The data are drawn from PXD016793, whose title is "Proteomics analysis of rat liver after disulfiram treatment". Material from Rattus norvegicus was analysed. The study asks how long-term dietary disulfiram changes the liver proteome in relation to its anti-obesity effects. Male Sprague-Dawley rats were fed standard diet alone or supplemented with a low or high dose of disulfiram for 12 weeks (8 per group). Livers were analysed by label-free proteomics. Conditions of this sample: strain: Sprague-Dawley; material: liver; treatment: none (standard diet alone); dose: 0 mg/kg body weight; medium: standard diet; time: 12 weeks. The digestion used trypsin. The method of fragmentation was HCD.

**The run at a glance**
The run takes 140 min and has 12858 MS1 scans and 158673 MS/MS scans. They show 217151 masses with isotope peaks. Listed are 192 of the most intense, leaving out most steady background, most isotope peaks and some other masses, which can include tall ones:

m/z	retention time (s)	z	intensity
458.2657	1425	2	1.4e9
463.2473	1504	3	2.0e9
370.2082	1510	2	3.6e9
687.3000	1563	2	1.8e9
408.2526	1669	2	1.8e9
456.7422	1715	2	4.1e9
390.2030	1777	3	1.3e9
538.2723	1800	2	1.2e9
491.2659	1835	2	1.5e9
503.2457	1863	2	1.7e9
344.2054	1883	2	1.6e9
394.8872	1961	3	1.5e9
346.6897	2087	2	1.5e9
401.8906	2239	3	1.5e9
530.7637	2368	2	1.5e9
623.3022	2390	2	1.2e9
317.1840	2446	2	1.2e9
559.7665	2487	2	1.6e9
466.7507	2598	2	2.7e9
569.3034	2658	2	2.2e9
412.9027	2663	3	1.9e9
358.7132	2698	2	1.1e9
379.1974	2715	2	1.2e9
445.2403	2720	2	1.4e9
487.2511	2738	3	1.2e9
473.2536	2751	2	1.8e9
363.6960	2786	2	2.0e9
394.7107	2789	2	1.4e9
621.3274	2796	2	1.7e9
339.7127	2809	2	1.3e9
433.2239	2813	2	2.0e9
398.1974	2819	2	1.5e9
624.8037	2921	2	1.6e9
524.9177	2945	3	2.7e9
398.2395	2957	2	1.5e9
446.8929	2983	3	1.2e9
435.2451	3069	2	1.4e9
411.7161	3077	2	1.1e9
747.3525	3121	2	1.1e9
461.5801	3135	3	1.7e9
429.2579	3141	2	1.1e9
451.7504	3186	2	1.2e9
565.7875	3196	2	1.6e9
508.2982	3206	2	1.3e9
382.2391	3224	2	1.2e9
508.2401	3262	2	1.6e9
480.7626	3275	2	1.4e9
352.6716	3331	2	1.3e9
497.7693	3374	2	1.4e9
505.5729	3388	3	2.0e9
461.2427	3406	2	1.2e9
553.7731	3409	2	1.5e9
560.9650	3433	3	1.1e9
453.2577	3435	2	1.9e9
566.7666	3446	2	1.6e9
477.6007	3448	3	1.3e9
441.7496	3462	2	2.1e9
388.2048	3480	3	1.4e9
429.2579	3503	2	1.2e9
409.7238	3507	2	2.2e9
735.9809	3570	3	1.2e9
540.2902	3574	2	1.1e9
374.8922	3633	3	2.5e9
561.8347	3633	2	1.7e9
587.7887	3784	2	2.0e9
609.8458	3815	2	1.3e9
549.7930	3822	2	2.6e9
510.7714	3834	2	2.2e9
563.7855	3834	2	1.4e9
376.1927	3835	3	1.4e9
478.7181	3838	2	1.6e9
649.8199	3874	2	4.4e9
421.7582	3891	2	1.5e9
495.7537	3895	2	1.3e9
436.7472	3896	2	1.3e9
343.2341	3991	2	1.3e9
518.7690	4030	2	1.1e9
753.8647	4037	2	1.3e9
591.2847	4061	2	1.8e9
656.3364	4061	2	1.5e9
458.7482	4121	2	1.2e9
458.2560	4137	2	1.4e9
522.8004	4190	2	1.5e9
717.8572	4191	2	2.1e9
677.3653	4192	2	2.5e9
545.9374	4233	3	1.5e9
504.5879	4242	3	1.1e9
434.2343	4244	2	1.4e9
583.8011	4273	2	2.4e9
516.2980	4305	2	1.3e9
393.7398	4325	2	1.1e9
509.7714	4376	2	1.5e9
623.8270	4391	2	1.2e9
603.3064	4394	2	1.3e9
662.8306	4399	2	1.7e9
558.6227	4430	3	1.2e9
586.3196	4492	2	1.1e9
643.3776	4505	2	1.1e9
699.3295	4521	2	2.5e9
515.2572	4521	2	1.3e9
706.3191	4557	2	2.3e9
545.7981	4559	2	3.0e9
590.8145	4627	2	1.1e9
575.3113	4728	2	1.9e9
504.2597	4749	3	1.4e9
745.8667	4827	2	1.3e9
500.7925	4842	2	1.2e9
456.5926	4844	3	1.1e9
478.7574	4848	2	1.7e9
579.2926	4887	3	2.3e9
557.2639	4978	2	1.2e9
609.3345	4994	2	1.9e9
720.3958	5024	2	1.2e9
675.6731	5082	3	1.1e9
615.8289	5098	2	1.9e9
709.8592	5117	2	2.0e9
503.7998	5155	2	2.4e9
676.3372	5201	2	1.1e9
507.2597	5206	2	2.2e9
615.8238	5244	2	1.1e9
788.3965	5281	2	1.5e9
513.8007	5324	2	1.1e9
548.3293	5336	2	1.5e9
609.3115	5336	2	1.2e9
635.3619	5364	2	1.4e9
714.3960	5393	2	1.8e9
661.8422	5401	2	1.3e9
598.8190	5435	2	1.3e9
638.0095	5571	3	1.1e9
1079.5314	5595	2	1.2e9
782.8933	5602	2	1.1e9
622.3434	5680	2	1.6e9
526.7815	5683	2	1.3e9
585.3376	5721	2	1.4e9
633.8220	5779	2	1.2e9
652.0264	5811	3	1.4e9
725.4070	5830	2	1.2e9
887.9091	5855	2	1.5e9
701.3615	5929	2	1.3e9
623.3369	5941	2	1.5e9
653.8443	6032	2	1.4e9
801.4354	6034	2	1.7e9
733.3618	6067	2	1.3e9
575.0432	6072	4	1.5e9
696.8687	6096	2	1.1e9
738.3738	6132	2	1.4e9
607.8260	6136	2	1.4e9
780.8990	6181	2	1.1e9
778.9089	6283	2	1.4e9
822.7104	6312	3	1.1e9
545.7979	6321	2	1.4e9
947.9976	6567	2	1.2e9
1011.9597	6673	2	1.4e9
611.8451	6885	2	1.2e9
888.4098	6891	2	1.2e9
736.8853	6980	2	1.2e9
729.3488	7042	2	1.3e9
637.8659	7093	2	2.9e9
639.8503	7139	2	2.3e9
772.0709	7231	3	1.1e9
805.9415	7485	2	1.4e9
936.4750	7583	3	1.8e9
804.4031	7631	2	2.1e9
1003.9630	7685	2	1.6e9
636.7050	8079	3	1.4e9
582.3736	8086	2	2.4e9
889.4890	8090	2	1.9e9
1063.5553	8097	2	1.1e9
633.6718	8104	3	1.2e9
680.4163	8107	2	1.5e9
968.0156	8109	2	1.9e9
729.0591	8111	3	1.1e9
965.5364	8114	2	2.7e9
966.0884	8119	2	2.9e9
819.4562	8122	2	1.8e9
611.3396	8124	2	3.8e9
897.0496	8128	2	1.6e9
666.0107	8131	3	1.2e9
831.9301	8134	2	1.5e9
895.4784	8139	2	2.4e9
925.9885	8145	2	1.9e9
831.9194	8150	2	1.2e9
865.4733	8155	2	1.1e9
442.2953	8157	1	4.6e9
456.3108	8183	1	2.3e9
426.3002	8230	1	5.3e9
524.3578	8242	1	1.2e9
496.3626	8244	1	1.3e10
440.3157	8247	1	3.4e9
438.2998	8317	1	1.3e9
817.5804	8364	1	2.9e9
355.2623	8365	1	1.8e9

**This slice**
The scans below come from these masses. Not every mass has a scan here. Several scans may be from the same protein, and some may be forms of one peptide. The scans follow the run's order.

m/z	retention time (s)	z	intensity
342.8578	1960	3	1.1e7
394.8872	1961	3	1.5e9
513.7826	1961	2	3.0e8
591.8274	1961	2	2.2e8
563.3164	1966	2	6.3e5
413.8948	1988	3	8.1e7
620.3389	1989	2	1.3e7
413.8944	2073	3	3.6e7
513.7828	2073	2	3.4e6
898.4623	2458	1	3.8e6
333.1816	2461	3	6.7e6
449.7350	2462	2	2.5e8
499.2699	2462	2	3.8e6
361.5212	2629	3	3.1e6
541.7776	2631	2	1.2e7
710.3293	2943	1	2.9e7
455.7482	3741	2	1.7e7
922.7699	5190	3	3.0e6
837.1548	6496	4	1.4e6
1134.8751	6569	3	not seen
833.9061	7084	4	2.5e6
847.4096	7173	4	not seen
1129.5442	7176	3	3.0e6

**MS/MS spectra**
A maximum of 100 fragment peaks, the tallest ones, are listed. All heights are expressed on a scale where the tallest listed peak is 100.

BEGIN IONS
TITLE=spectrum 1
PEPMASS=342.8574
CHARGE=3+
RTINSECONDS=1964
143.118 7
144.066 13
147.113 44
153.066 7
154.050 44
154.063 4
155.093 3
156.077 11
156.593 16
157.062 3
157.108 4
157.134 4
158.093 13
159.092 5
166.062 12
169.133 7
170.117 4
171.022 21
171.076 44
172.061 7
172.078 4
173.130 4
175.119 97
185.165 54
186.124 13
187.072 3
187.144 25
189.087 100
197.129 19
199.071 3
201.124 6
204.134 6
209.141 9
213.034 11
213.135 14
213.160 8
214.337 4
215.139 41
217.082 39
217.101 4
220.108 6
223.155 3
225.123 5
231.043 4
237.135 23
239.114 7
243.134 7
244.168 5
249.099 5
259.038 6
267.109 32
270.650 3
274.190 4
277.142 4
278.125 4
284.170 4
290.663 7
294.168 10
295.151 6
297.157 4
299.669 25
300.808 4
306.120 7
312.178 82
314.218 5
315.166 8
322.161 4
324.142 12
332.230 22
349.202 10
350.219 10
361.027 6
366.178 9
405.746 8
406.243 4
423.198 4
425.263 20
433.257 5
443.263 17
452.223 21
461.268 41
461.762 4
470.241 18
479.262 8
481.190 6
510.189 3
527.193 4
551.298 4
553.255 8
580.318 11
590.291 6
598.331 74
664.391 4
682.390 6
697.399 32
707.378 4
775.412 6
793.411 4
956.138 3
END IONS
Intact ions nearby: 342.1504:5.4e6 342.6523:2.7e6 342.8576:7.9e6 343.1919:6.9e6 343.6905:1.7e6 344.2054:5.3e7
Fragment ions: a2+ at 189.087, y5+ at 598.331, y1+ at 147.113, y4+ at 461.268, b2+ at 217.082, y6+ at 697.399, y5++ at 299.669, y3+ at 332.230, internal HEGK at 452.223, y4-H2O+ at 443.263, y5-H2O+ at 580.318, internal IVH at 350.219, y6++ at 349.202, internal VHE at 366.178, internal EIVH at 479.262, y7++ at 405.746, internal EGK at 315.166, y5-H2O++ at 290.663, y3-H2O+ at 314.218, internal EGK-H2O at 297.157, internal VHEG at 423.198, b2-H2O+ at 199.071
What it could be: {"SEIVHEGKK": "firm"}
Source protein: Fatty acid-binding protein, liver (Fabp1, P02692)

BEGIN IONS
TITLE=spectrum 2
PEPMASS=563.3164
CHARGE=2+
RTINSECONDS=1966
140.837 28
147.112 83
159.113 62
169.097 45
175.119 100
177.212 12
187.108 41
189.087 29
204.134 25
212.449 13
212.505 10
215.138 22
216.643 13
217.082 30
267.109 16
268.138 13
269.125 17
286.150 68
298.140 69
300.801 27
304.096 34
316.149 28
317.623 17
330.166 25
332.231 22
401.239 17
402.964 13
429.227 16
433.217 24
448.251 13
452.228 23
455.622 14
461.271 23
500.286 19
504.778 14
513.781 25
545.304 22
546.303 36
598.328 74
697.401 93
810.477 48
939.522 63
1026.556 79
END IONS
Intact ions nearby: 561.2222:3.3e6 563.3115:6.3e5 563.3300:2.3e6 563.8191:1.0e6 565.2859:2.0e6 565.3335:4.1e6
Relative to scan 1, the neutral mass is about 99.07 Da heavier. Shared peaks include scan 1's y1+, y3+, y4+, y5+ and y6+. Moved by the same mass: that scan's b2+ to 316.149 (b3+ here).
Fragment ions: y6+ at 697.401, y1+ at 147.112, y9+ at 1026.556, y5+ at 598.328, b3-H2O+ at 298.140, y8+ at 939.522, a2+ at 159.113, y7+ at 810.477, b2-H2O+ at 169.097, b2+ at 187.108, internal SE at 217.082, internal SE-CO at 189.087, b3+ at 316.149, internal SEI at 330.166, y9++ at 513.781, y4+ at 461.271, y3+ at 332.231, a4+ at 401.239, internal HE at 267.109, b4+ at 429.227, y9-H2O++ at 504.778
What it could be: {"VSEIVHEGKK": "firm"}
Source protein: Fatty acid-binding protein, liver (Fabp1, P02692)

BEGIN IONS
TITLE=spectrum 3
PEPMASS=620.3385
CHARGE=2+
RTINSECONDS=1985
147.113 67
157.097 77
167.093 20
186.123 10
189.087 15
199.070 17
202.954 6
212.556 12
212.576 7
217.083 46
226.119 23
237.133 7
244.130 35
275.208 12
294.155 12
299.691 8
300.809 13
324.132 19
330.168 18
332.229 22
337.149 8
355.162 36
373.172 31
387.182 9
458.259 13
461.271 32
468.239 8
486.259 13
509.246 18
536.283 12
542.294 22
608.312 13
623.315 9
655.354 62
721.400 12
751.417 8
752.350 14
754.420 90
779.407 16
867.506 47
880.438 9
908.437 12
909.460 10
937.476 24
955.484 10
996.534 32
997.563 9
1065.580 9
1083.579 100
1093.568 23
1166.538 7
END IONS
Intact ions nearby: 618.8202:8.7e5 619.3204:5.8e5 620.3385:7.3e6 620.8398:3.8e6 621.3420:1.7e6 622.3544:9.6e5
Against scan 2, the neutral mass is about 114.04 Da heavier. Recurring here: scan 2's y1+, y3+ and y4+.
Fragment ions: y9+ at 1083.579, y6+ at 754.420, b2+ at 157.097, y1+ at 147.113, y5+ at 655.354, y7+ at 867.506, internal SE at 217.083, b4-H2O+ at 355.162, b3+ at 244.130, y4+ at 461.271, b4+ at 373.172, b3-H2O+ at 226.119, b10+ at 1093.568, y9++ at 542.294, y3+ at 332.229, internal H[Carbamidomethyl]E at 324.132, internal SEI at 330.168, internal H[Carbamidomethyl]EGK at 509.246, internal SE-H2O at 199.070, b7+ at 779.407, internal SE-CO at 189.087, a5+ at 458.259, b5+ at 486.259, y2+ at 275.208, internal VH[Carbamidomethyl] at 294.155, internal EIVH[Carbamidomethyl] at 536.283, b8+ at 908.437, internal GK at 186.123, y9-H2O+ at 1065.580, b5-H2O+ at 468.239
What it could be: {"GVSEIVH[Carbamidomethyl]EGKK": "good"}
Source protein: Fatty acid-binding protein, liver (Fabp1, P02692)

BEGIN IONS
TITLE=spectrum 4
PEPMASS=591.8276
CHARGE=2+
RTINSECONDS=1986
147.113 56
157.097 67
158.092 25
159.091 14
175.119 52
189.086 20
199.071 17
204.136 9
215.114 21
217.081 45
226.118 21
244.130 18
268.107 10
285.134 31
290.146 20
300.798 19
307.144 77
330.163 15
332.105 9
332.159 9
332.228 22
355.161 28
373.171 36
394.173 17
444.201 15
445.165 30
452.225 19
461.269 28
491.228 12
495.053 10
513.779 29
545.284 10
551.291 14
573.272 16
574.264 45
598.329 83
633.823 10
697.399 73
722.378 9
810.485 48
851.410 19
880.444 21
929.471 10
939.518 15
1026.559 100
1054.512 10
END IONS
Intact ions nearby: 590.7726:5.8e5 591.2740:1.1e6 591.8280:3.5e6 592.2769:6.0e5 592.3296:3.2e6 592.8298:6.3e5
Relative to scan 3, the neutral mass is about 57.02 Da lighter. The peaks in common include that scan's b2+, b3+, b4+, y1+, y3+ and y4+. Moved by the same mass: scan 3's b7+ to 722.378, b8+ to 851.410, y5+ to 598.329, y6+ to 697.399, y7+ to 810.485.
Fragment ions: y9+ at 1026.559, y5+ at 598.329, y6+ at 697.399, b2+ at 157.097, y1+ at 147.113, y7+ at 810.485, internal SE at 217.081, b4+ at 373.171, y9++ at 513.779, b4-H2O+ at 355.161, y4+ at 461.269, y3+ at 332.228, b3-H2O+ at 226.118, internal SE-CO at 189.086, internal HEGK at 452.225, b8+ at 851.410, b3+ at 244.130, internal SE-H2O at 199.071, internal SEI at 330.163, y8+ at 939.518, b7+ at 722.378
What it could be: {"GVSEIVHEGKK": "firm"}
Source protein: Fatty acid-binding protein, liver (Fabp1, P02692)

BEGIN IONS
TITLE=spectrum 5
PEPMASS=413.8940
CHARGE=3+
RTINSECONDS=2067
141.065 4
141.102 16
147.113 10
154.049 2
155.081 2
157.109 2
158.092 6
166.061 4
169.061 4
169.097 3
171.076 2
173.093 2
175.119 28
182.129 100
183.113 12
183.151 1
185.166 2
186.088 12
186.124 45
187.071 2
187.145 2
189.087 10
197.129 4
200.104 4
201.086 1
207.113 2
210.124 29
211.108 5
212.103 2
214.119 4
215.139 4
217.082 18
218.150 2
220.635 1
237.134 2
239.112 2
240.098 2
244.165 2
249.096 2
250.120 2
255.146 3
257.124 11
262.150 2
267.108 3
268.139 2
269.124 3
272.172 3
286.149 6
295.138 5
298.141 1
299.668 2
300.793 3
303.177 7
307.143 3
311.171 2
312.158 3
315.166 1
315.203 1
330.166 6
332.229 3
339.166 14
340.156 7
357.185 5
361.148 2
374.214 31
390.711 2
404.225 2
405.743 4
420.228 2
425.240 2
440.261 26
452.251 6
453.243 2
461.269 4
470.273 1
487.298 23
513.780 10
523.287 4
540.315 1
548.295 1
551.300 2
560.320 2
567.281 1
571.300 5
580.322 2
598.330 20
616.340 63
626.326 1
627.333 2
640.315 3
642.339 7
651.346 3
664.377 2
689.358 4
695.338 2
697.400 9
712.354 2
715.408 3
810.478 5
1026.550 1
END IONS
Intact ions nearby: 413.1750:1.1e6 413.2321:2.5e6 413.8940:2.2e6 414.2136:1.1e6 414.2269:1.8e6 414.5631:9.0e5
The same neutral mass as scan 3, in a different charge state. A modification may sit on another residue here, which would move the fragments between the two sites. The peaks in common include that scan's y1+, y3+ and y4+.
Fragment ions: a2+ at 186.124, y5+ at 598.330, y1+ at 147.113, y9++ at 513.780, y6+ at 697.400, b6+ at 642.339, y7+ at 810.478, y4+ at 461.269, b2+ at 214.119, y7++ at 405.743, y3+ at 332.229, y5++ at 299.668, y5-H2O+ at 580.322, y8++ at 470.273, y9+ at 1026.550, y3-NH3+ at 315.203
What it could be: {"[Carbamidomethyl]-GVSEIVHEGKK": "fair"}
Source protein: Fatty acid-binding protein, liver (Fabp1, P02692), if the peptide is right

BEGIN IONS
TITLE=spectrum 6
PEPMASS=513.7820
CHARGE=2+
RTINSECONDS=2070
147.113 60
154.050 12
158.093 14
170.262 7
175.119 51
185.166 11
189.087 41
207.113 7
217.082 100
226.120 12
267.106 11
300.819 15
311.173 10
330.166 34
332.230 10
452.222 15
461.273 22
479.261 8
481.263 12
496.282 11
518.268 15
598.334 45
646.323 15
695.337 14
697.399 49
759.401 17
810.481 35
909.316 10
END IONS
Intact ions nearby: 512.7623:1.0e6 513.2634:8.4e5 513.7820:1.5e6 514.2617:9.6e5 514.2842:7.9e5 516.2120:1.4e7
Same neutral mass as scan 1, in a different charge state, but 2 min later. Shared peaks include scan 1's b2+, y1+, y3+, y4+, y5+ and y6+.
Fragment ions: b2+ at 217.082, y1+ at 147.113, y6+ at 697.399, y5+ at 598.334, a2+ at 189.087, y7+ at 810.481, b3+ at 330.166, y4+ at 461.273, internal HEGK at 452.222, b6+ at 695.337, y3+ at 332.230, internal EIVH at 479.261
What it could be: {"SEIVHEGKK": "firm"}
Source protein: Fatty acid-binding protein, liver (Fabp1, P02692)

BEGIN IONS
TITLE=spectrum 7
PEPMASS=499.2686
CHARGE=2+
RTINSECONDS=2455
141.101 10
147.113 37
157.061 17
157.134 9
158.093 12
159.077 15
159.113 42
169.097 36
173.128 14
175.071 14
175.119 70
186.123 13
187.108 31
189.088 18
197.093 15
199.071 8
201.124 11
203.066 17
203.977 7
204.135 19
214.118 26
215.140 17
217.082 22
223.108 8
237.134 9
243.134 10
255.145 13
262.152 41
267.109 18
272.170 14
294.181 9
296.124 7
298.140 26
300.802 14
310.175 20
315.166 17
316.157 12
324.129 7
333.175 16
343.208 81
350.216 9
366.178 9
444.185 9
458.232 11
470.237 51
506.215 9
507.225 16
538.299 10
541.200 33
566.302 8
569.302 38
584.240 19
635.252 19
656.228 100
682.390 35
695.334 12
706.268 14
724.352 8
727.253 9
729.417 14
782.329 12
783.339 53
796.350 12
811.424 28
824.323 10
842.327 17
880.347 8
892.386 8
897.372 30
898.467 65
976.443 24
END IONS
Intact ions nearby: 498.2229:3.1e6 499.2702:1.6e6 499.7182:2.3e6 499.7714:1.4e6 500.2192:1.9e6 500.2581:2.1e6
Against scan 2, the neutral mass is about 128.10 Da lighter. The peaks in common include scan 2's b2+ and y1+. Moved by the same mass: scan 2's y3+ to 204.135 (y2+ here), y4+ to 333.175 (y3+ here), y5+ to 470.237 (y4+ here), y6+ to 569.302 (y5+ here), y7+ to 682.390 (y6+ here).
Fragment ions: y8+ at 898.467, y4+ at 470.237, a2+ at 159.113, y5+ at 569.302, y1+ at 147.113, b2-H2O+ at 169.097, y6+ at 682.390, b2+ at 187.108, y7+ at 811.424, b3-H2O+ at 298.140, y2+ at 204.135, y3-H2O+ at 315.166, y3+ at 333.175, y2-H2O+ at 186.123, internal VHE at 366.178, internal IVH at 350.216, internal HEG at 324.129
What it could be: {"VSEIVHEGK": "firm"}
Source protein: Fatty acid-binding protein, liver (Fabp1, P02692)

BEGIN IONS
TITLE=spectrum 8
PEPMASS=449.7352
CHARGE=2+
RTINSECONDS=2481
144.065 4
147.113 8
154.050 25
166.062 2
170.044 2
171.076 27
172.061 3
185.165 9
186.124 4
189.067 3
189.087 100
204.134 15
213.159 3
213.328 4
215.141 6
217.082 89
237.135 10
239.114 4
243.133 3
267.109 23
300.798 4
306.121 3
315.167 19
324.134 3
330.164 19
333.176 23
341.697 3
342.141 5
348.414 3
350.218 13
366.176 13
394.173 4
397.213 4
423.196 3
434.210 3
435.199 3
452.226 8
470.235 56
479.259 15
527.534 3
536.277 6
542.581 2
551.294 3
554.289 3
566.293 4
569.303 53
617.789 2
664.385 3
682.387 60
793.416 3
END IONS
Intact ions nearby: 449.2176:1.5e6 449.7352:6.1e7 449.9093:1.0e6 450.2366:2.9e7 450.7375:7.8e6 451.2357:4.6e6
Compared with scan 7, this peptide measures about 99.07 Da lighter. The two peak together, so the shorter may have broken off the longer in the ion source. Recurring here: scan 7's y1+, y2+, y3+, y4+, y5+ and y6+.
Fragment ions: a2+ at 189.087, b2+ at 217.082, y6+ at 682.387, y4+ at 470.235, y5+ at 569.303, y3+ at 333.176, internal HE at 267.109, y3-H2O+ at 315.167, b3+ at 330.164, y2+ at 204.134, internal EIVH at 479.259, internal VHE at 366.176, internal IVH at 350.218, internal VH at 237.135, internal IV-CO at 185.165, y1+ at 147.113, y4-H2O+ at 452.226, internal EI-CO at 215.141, y7-H2O++ at 397.213, internal HE-CO at 239.114, b5+ at 566.293, y2-H2O+ at 186.124, y5-H2O+ at 551.294, y7-H2O+ at 793.416, internal EI at 243.133, y6++ at 341.697, internal VHEG at 423.196, internal IV at 213.159
What it could be: {"SEIVHEGK": "firm"}
Source protein: Fatty acid-binding protein, liver (Fabp1, P02692)

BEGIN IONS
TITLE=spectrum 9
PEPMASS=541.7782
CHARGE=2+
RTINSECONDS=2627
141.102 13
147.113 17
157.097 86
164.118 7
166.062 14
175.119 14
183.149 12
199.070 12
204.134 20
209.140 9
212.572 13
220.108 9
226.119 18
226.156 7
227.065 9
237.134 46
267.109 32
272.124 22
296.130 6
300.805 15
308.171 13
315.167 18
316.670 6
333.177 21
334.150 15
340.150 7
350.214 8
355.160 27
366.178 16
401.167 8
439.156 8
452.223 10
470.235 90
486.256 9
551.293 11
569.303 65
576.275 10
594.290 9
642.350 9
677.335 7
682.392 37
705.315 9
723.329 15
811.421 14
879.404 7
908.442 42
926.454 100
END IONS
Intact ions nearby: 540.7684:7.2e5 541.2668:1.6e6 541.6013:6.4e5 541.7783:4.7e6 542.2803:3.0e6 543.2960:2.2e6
Against scan 7, this peptide measures about 85.02 Da heavier. Shared peaks include that scan's y1+, y2+, y3+, y4+, y5+ and y6+. Moved by the same mass: that scan's b2+ to 272.124 (b3+ here).
Fragment ions: y8+ at 926.454, y4+ at 470.235, b2+ at 157.097, y5+ at 569.303, internal VH at 237.134, y8-H2O+ at 908.442, y6+ at 682.392, internal HE at 267.109, b3+ at 272.124, y3+ at 333.177, y2+ at 204.134, y3-H2O+ at 315.167, y1+ at 147.113, internal VHE at 366.178, y5-H2O+ at 551.293, y4-H2O+ at 452.223, internal VH-CO at 209.140, b4+ at 401.167
What it could be: {"GVS[Formyl]EIVHEGK": "good"}
Source protein: Fatty acid-binding protein, liver (Fabp1, P02692)

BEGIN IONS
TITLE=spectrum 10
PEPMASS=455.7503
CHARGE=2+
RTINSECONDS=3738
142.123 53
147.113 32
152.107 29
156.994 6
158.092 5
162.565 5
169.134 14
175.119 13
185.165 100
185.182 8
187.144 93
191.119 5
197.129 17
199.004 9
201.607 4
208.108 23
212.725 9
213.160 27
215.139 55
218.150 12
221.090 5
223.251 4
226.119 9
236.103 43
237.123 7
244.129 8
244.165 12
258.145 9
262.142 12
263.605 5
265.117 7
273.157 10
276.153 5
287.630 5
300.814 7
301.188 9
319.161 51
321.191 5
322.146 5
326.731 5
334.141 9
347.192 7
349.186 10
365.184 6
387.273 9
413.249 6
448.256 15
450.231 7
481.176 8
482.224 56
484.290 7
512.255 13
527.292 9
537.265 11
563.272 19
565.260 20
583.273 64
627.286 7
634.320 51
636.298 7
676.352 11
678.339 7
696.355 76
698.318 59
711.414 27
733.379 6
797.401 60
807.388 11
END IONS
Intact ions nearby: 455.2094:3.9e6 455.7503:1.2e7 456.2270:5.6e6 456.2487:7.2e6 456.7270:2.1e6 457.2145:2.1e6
Fragment ions: a2+ at 187.144, y6+ at 696.355, y5+ at 583.273, y7+ at 797.401, y4+ at 482.224, b2+ at 215.139, y3+ at 319.161, y1+ at 147.113, y5-H2O+ at 565.260, b2-H2O+ at 197.129, y2+ at 262.142, y2-H2O+ at 244.129, internal TY at 265.117, internal TY-CO at 237.123, y6-H2O+ at 678.339
What it could be: {"LTITYGS[Formyl]K": "good"}
Source protein: Fatty acid-binding protein, liver (Fabp1, P02692)

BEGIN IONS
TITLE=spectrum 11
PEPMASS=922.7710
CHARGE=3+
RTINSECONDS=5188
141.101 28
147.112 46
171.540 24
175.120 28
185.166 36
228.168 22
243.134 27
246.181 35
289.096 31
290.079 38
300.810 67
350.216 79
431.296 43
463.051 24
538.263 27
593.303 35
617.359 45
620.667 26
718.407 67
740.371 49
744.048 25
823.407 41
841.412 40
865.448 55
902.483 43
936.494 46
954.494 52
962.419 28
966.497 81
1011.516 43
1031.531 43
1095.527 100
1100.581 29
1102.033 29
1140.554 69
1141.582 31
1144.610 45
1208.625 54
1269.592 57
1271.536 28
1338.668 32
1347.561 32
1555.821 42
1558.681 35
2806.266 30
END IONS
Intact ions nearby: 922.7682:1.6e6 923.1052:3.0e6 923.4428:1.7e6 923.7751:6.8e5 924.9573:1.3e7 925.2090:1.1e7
Fragment ions: y9+ at 1095.527, y8+ at 966.497, b3+ at 350.216, b10+ at 1140.554, y6+ at 718.407, b11+ at 1269.592, y7+ at 865.448, y10+ at 1208.625, b8+ at 954.494, b6+ at 740.371, b8-H2O+ at 936.494, y1+ at 147.112, y5+ at 617.359, y10-CH4SO+ at 1144.610, b9+ at 1011.516, y3+ at 431.296, y9-CH4SO+ at 1031.531, b7-H2O+ at 823.407, b7+ at 841.412, internal EC[Carbamidomethyl] at 290.079, a2+ at 185.166, y2+ at 246.181, b13+ at 1558.681, b5+ at 593.303, internal EL at 243.134, y2-H2O+ at 228.168
What it could be: {"VIHNEFTLGEEC[Carbamidomethyl]ELETM[Oxidation]TGEK[Carbamidomethyl]VK": "fair"}
Source protein: Fatty acid-binding protein, liver (Fabp1, P02692), if the peptide is right

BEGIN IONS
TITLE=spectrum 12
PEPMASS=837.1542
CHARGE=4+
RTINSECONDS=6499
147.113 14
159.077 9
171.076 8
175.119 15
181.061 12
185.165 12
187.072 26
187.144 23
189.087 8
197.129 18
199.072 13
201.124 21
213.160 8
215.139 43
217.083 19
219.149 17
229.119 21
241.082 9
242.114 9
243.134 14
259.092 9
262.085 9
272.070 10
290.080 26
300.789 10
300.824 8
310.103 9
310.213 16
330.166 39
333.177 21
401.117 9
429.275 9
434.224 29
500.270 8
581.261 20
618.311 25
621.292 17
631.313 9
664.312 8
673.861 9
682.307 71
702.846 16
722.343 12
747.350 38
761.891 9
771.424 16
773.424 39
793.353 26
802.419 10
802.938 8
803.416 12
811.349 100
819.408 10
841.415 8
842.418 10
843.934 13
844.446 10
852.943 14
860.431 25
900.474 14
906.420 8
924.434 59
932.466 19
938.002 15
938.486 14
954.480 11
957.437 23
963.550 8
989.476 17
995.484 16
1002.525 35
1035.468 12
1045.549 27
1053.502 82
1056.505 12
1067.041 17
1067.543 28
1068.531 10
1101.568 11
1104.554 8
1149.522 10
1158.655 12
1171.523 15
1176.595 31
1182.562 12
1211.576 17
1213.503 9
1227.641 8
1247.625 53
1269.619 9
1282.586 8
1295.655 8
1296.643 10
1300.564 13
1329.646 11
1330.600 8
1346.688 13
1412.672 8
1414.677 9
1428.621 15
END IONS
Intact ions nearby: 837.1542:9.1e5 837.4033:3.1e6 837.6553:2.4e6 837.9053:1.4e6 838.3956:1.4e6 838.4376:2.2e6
Fragment ions: y7+ at 811.349, y6+ at 682.307, y8+ at 924.434, b2+ at 215.139, y7-CH4SO+ at 747.350, b18++ at 1002.525, y4+ at 434.224, b19++ isotope at 1067.543, y8-CH4SO+ at 860.431, y6-CH4SO+ at 618.311, a2+ at 187.144, y3+ at 333.177, y5+ at 581.261, b2-H2O+ at 197.129, b21++ at 1211.576, b19++ at 1067.041, y9-CH4SO+ at 989.476, b3-H2O+ at 310.213, b17++ at 938.002, y1+ at 147.113, b16-H2O++ at 900.474, b15++ at 852.943, b15-H2O++ at 843.934, y9-H2O+ at 1035.468, b14++ at 802.419, b15-NH3++ at 844.446, y10+ at 1213.503, b4+ at 429.275, b9+ at 963.550, y8-H2O+ at 906.420
What it could be: {"LTITYGSKVIHNEFTLGEEC[Carbamidomethyl]ELETM[Oxidation]TGEK": "firm"}
Source protein: Fatty acid-binding protein, liver (Fabp1, P02692)

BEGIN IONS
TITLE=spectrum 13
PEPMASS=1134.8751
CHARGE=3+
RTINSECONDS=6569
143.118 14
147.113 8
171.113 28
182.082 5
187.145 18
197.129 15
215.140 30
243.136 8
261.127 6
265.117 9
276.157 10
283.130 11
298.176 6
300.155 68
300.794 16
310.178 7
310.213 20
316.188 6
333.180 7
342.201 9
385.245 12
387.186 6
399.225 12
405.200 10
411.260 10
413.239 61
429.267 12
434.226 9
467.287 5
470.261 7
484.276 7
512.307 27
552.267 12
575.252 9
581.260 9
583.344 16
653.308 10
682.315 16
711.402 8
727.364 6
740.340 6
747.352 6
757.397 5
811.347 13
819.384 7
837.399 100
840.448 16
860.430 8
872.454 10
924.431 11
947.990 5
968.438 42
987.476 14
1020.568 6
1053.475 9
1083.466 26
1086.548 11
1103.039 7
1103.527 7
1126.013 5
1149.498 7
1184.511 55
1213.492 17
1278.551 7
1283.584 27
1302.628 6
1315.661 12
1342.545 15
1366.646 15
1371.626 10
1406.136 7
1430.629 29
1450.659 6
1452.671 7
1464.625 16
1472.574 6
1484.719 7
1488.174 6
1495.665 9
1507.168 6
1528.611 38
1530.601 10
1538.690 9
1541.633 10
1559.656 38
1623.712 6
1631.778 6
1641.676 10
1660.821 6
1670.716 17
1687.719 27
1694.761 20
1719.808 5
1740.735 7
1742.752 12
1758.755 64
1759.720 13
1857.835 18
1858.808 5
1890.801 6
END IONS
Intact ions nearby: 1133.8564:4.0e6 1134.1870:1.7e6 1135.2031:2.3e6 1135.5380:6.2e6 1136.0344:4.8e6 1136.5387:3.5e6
Relative to scan 12, this peptide measures about 57.02 Da heavier. Recurring here: that scan's y1+, y3+, y4+, y5+, y6+, y7+, y8+ and y10+. Shifted by that mass: that scan's b9+ to 1020.568.
Fragment ions: internal LGE at 300.155, y13+ at 1528.611, b2+ at 215.140, b3-H2O+ at 310.213, a2+ at 187.145, y10+ at 1213.492, y6+ at 682.315, b2-H2O+ at 197.129, y11+ at 1342.545, y7+ at 811.347, y15+ at 1742.752, b4+ at 429.267, y8+ at 924.431, b19-H2O++ at 1086.548, b15-H2O++ at 872.454, b4-H2O+ at 411.260, y14+ at 1641.676, y2+ at 276.157, y4+ at 434.226, y5+ at 581.260, y9+ at 1053.475, y8-CH4SO+ at 860.430, y1+ at 147.113, y11-CH4SO+ at 1278.551, y24++ at 1406.136, y3+ at 333.180, internal TIT-H2O at 298.176, y14-H2O+ at 1623.712, b9+ at 1020.568, y7-CH4SO+ at 747.352, internal TIT at 316.188, b13++ at 757.397
What it could be: {"LTITYGSK[Carbamidomethyl]VIHNEFTLGEEC[Carbamidomethyl]ELETM[Oxidation]TGEK": "fair", "LTITYGSKVIH[Carbamidomethyl]NEFTLGEEC[Carbamidomethyl]ELETM[Oxidation]TGEK": "speculative"}
Too few site-determining ions to place the modification firmly.
Source protein: Fatty acid-binding protein, liver (Fabp1, P02692), if the peptide is right

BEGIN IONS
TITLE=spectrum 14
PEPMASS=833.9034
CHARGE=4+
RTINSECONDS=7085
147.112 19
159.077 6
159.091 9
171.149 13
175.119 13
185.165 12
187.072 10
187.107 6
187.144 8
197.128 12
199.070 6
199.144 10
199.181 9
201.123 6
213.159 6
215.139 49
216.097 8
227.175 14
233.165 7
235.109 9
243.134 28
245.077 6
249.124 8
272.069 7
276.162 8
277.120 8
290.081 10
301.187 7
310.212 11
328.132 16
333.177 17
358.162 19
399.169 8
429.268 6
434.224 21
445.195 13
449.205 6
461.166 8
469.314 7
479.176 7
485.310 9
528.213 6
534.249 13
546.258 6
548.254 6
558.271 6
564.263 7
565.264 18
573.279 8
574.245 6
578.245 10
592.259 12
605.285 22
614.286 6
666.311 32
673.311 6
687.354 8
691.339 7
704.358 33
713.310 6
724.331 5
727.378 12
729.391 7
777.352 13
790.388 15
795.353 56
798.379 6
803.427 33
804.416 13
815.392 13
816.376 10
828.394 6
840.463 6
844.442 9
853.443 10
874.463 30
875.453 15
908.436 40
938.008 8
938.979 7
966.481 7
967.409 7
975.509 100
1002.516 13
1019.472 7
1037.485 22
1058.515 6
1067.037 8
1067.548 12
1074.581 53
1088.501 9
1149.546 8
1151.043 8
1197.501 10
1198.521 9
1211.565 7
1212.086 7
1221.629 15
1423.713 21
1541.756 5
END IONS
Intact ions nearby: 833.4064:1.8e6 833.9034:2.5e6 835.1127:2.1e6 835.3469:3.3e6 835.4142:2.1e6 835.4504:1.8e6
Fragment ions: y7+ at 795.353, b2+ at 215.139, y8+ at 908.436, y6+ at 666.311, y9+ at 1037.485, y4+ at 434.224, y1+ at 147.112, y5+ at 565.264, y3+ at 333.177, y7-H2O+ at 777.352, b19++ at 1067.548, b2-H2O+ at 197.128, b3-H2O+ at 310.212, b15++ at 853.443, y10+ at 1197.501, b15-H2O++ at 844.442, a2+ at 187.144, y9-H2O+ at 1019.472, b13++ at 729.391, b21++ at 1212.086, b4+ at 429.268
What it could be: {"LTITYGSKVIHN[Deamidated]EFTLGEEC[Carbamidomethyl]ELETMTGEK picked at isotope +2": "tentative", "LTITYGSKVIHNEFTLGEEC[Carbamidomethyl]ELETMTGEK picked at isotope +3": "speculative"}
Deamidation and a 13C precursor both add about 1 Da.
Source protein: Fatty acid-binding protein, liver (Fabp1, P02692)

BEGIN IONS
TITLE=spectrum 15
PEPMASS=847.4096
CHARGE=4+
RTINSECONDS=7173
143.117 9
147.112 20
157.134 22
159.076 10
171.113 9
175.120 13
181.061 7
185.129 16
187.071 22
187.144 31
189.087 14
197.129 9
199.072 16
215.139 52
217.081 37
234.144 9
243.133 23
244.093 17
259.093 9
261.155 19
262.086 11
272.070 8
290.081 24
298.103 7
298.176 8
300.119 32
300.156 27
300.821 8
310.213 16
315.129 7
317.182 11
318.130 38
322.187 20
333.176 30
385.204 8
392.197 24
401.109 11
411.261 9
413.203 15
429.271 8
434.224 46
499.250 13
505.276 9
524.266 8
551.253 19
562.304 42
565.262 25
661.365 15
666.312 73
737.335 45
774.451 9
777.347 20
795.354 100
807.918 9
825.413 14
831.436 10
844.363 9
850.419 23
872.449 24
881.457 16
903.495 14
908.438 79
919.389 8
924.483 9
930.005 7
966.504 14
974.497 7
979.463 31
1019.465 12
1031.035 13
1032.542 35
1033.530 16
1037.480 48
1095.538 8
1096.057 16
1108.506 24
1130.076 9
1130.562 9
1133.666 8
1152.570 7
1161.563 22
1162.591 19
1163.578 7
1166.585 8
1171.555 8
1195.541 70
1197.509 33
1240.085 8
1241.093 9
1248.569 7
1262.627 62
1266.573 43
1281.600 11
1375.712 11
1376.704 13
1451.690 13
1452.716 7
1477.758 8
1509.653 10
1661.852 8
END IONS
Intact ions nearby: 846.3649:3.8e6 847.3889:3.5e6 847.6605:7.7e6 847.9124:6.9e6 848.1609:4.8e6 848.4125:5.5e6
Against scan 12, the neutral mass is about 41.02 Da heavier. Recurring here: scan 12's b2+, b4+, y1+, y3+ and y4+.
Fragment ions: y7+ at 795.354, y8+ at 908.438, y6+ at 666.312, b2+ at 215.139, y9+ at 1037.480, y4+ at 434.224, y10+ at 1197.509, a2+ at 187.144, y3+ at 333.176, internal LGE at 300.156, y5+ at 565.262, b15-H2O++ at 872.449, y1+ at 147.112, y7-H2O+ at 777.347, b3-H2O+ at 310.213, b15++ at 881.457, b8-H2O+ at 903.495, b17++ at 966.504, b18++ at 1031.035, y9-H2O+ at 1019.465, b13+++ at 505.276, b4-H2O+ at 411.261, b2-H2O+ at 197.129, b21++ at 1240.085, b10+ at 1133.666, b4+ at 429.271
What it could be: {"LTITYGSK[Carbamidomethyl]VIHNEFTLGEEC[Carbamidomethyl]ELETMTGEK": "tentative", "LTITYGSKVIH[Carbamidomethyl]NEFTLGEEC[Carbamidomethyl]ELETMTGEK": "speculative"}
Too few site-determining ions to place the modification firmly.
Source protein: Fatty acid-binding protein, liver (Fabp1, P02692), if the peptide is right

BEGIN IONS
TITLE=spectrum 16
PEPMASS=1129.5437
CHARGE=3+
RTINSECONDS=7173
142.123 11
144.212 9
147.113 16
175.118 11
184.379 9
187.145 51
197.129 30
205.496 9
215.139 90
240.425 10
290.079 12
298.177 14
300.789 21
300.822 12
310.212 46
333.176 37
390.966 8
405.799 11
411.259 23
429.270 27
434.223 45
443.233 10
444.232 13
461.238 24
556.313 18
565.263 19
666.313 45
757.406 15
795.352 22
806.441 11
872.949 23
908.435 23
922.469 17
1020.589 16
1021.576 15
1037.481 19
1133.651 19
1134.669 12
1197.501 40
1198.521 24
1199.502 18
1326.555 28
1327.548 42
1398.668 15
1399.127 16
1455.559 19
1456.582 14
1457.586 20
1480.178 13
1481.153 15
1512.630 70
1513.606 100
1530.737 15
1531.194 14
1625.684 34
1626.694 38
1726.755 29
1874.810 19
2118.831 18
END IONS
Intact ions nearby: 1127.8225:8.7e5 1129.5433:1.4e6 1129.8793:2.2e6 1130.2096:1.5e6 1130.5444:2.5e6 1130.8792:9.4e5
Against scan 12, the neutral mass is about 41.02 Da heavier. Recurring here: scan 12's b2+, b4+, y1+, y3+ and y4+.
Fragment ions: b2+ at 215.139, y13+ at 1512.630, a2+ at 187.145, b3-H2O+ at 310.212, y6+ at 666.313, y4+ at 434.223, y11+ isotope at 1327.548, y10+ at 1197.501, y14+ isotope at 1626.694, y3+ at 333.176, y14+ at 1625.684, b2-H2O+ at 197.129, y15+ at 1726.755, y11+ at 1326.555, b4+ at 429.270, y8+ at 908.435, b15-NH3++ at 872.949, b4-H2O+ at 411.259, y7+ at 795.352, y5+ at 565.263, y9+ at 1037.481, b10+ at 1133.651, y1+ at 147.113, b9+ at 1020.589, b13++ at 757.406, internal EC[Carbamidomethyl] at 290.079
What it could be: {"LTITYGSK[Carbamidomethyl]VIHNEFTLGEEC[Carbamidomethyl]ELETMTGEK": "fair", "LTITYGSKVIH[Carbamidomethyl]NEFTLGEEC[Carbamidomethyl]ELETMTGEK": "speculative"}
Too few site-determining ions to place the modification firmly.
Source protein: Fatty acid-binding protein, liver (Fabp1, P02692), if the peptide is right

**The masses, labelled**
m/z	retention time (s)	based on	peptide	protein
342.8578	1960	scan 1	SEIVHEGKK	Fabp1
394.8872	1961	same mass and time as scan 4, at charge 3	GVSEIVHEGKK	Fabp1
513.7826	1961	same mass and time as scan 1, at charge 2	SEIVHEGKK	Fabp1
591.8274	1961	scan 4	GVSEIVHEGKK	Fabp1
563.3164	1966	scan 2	VSEIVHEGKK	Fabp1
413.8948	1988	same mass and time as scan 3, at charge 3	GVSEIVH[Carbamidomethyl]EGKK	Fabp1
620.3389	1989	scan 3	GVSEIVH[Carbamidomethyl]EGKK	Fabp1
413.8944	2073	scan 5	[Carbamidomethyl]-GVSEIVHEGKK (uncertain)	Fabp1, if the peptide is right
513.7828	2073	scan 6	SEIVHEGKK	Fabp1
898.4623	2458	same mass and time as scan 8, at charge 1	SEIVHEGK	Fabp1
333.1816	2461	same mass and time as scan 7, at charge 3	VSEIVHEGK	Fabp1
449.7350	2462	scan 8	SEIVHEGK	Fabp1
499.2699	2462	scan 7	VSEIVHEGK	Fabp1
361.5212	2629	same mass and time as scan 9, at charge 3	GVS[Formyl]EIVHEGK	Fabp1
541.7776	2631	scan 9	GVS[Formyl]EIVHEGK	Fabp1
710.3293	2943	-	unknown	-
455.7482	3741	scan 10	LTITYGS[Formyl]K	Fabp1
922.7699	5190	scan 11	VIHNEFTLGEEC[Carbamidomethyl]ELETM[Oxidation]TGEK[Carbamidomethyl]VK (uncertain)	Fabp1, if the peptide is right
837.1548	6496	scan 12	LTITYGSKVIHNEFTLGEEC[Carbamidomethyl]ELETM[Oxidation]TGEK	Fabp1
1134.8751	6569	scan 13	LTITYGSK[Carbamidomethyl]VIHNEFTLGEEC[Carbamidomethyl]ELETM[Oxidation]TGEK (uncertain)	Fabp1, if the peptide is right
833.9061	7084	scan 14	LTITYGSKVIHN[Deamidated]EFTLGEEC[Carbamidomethyl]ELETMTGEK picked at isotope +2 (uncertain)	Fabp1
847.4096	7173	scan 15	LTITYGSK[Carbamidomethyl]VIHNEFTLGEEC[Carbamidomethyl]ELETMTGEK (uncertain)	Fabp1, if the peptide is right
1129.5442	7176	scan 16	LTITYGSK[Carbamidomethyl]VIHNEFTLGEEC[Carbamidomethyl]ELETMTGEK (uncertain)	Fabp1, if the peptide is right

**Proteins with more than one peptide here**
- Scans 1, 2, 3, 4, 6, 7, 8, 9, 10, 12 and 14: 8 peptides of Fatty acid-binding protein, liver (Fabp1, P02692). These scans cover residues 37-47 and 50-78 of its 127 residues. Scans 5, 11, 13, 15 and 16 may belong here too.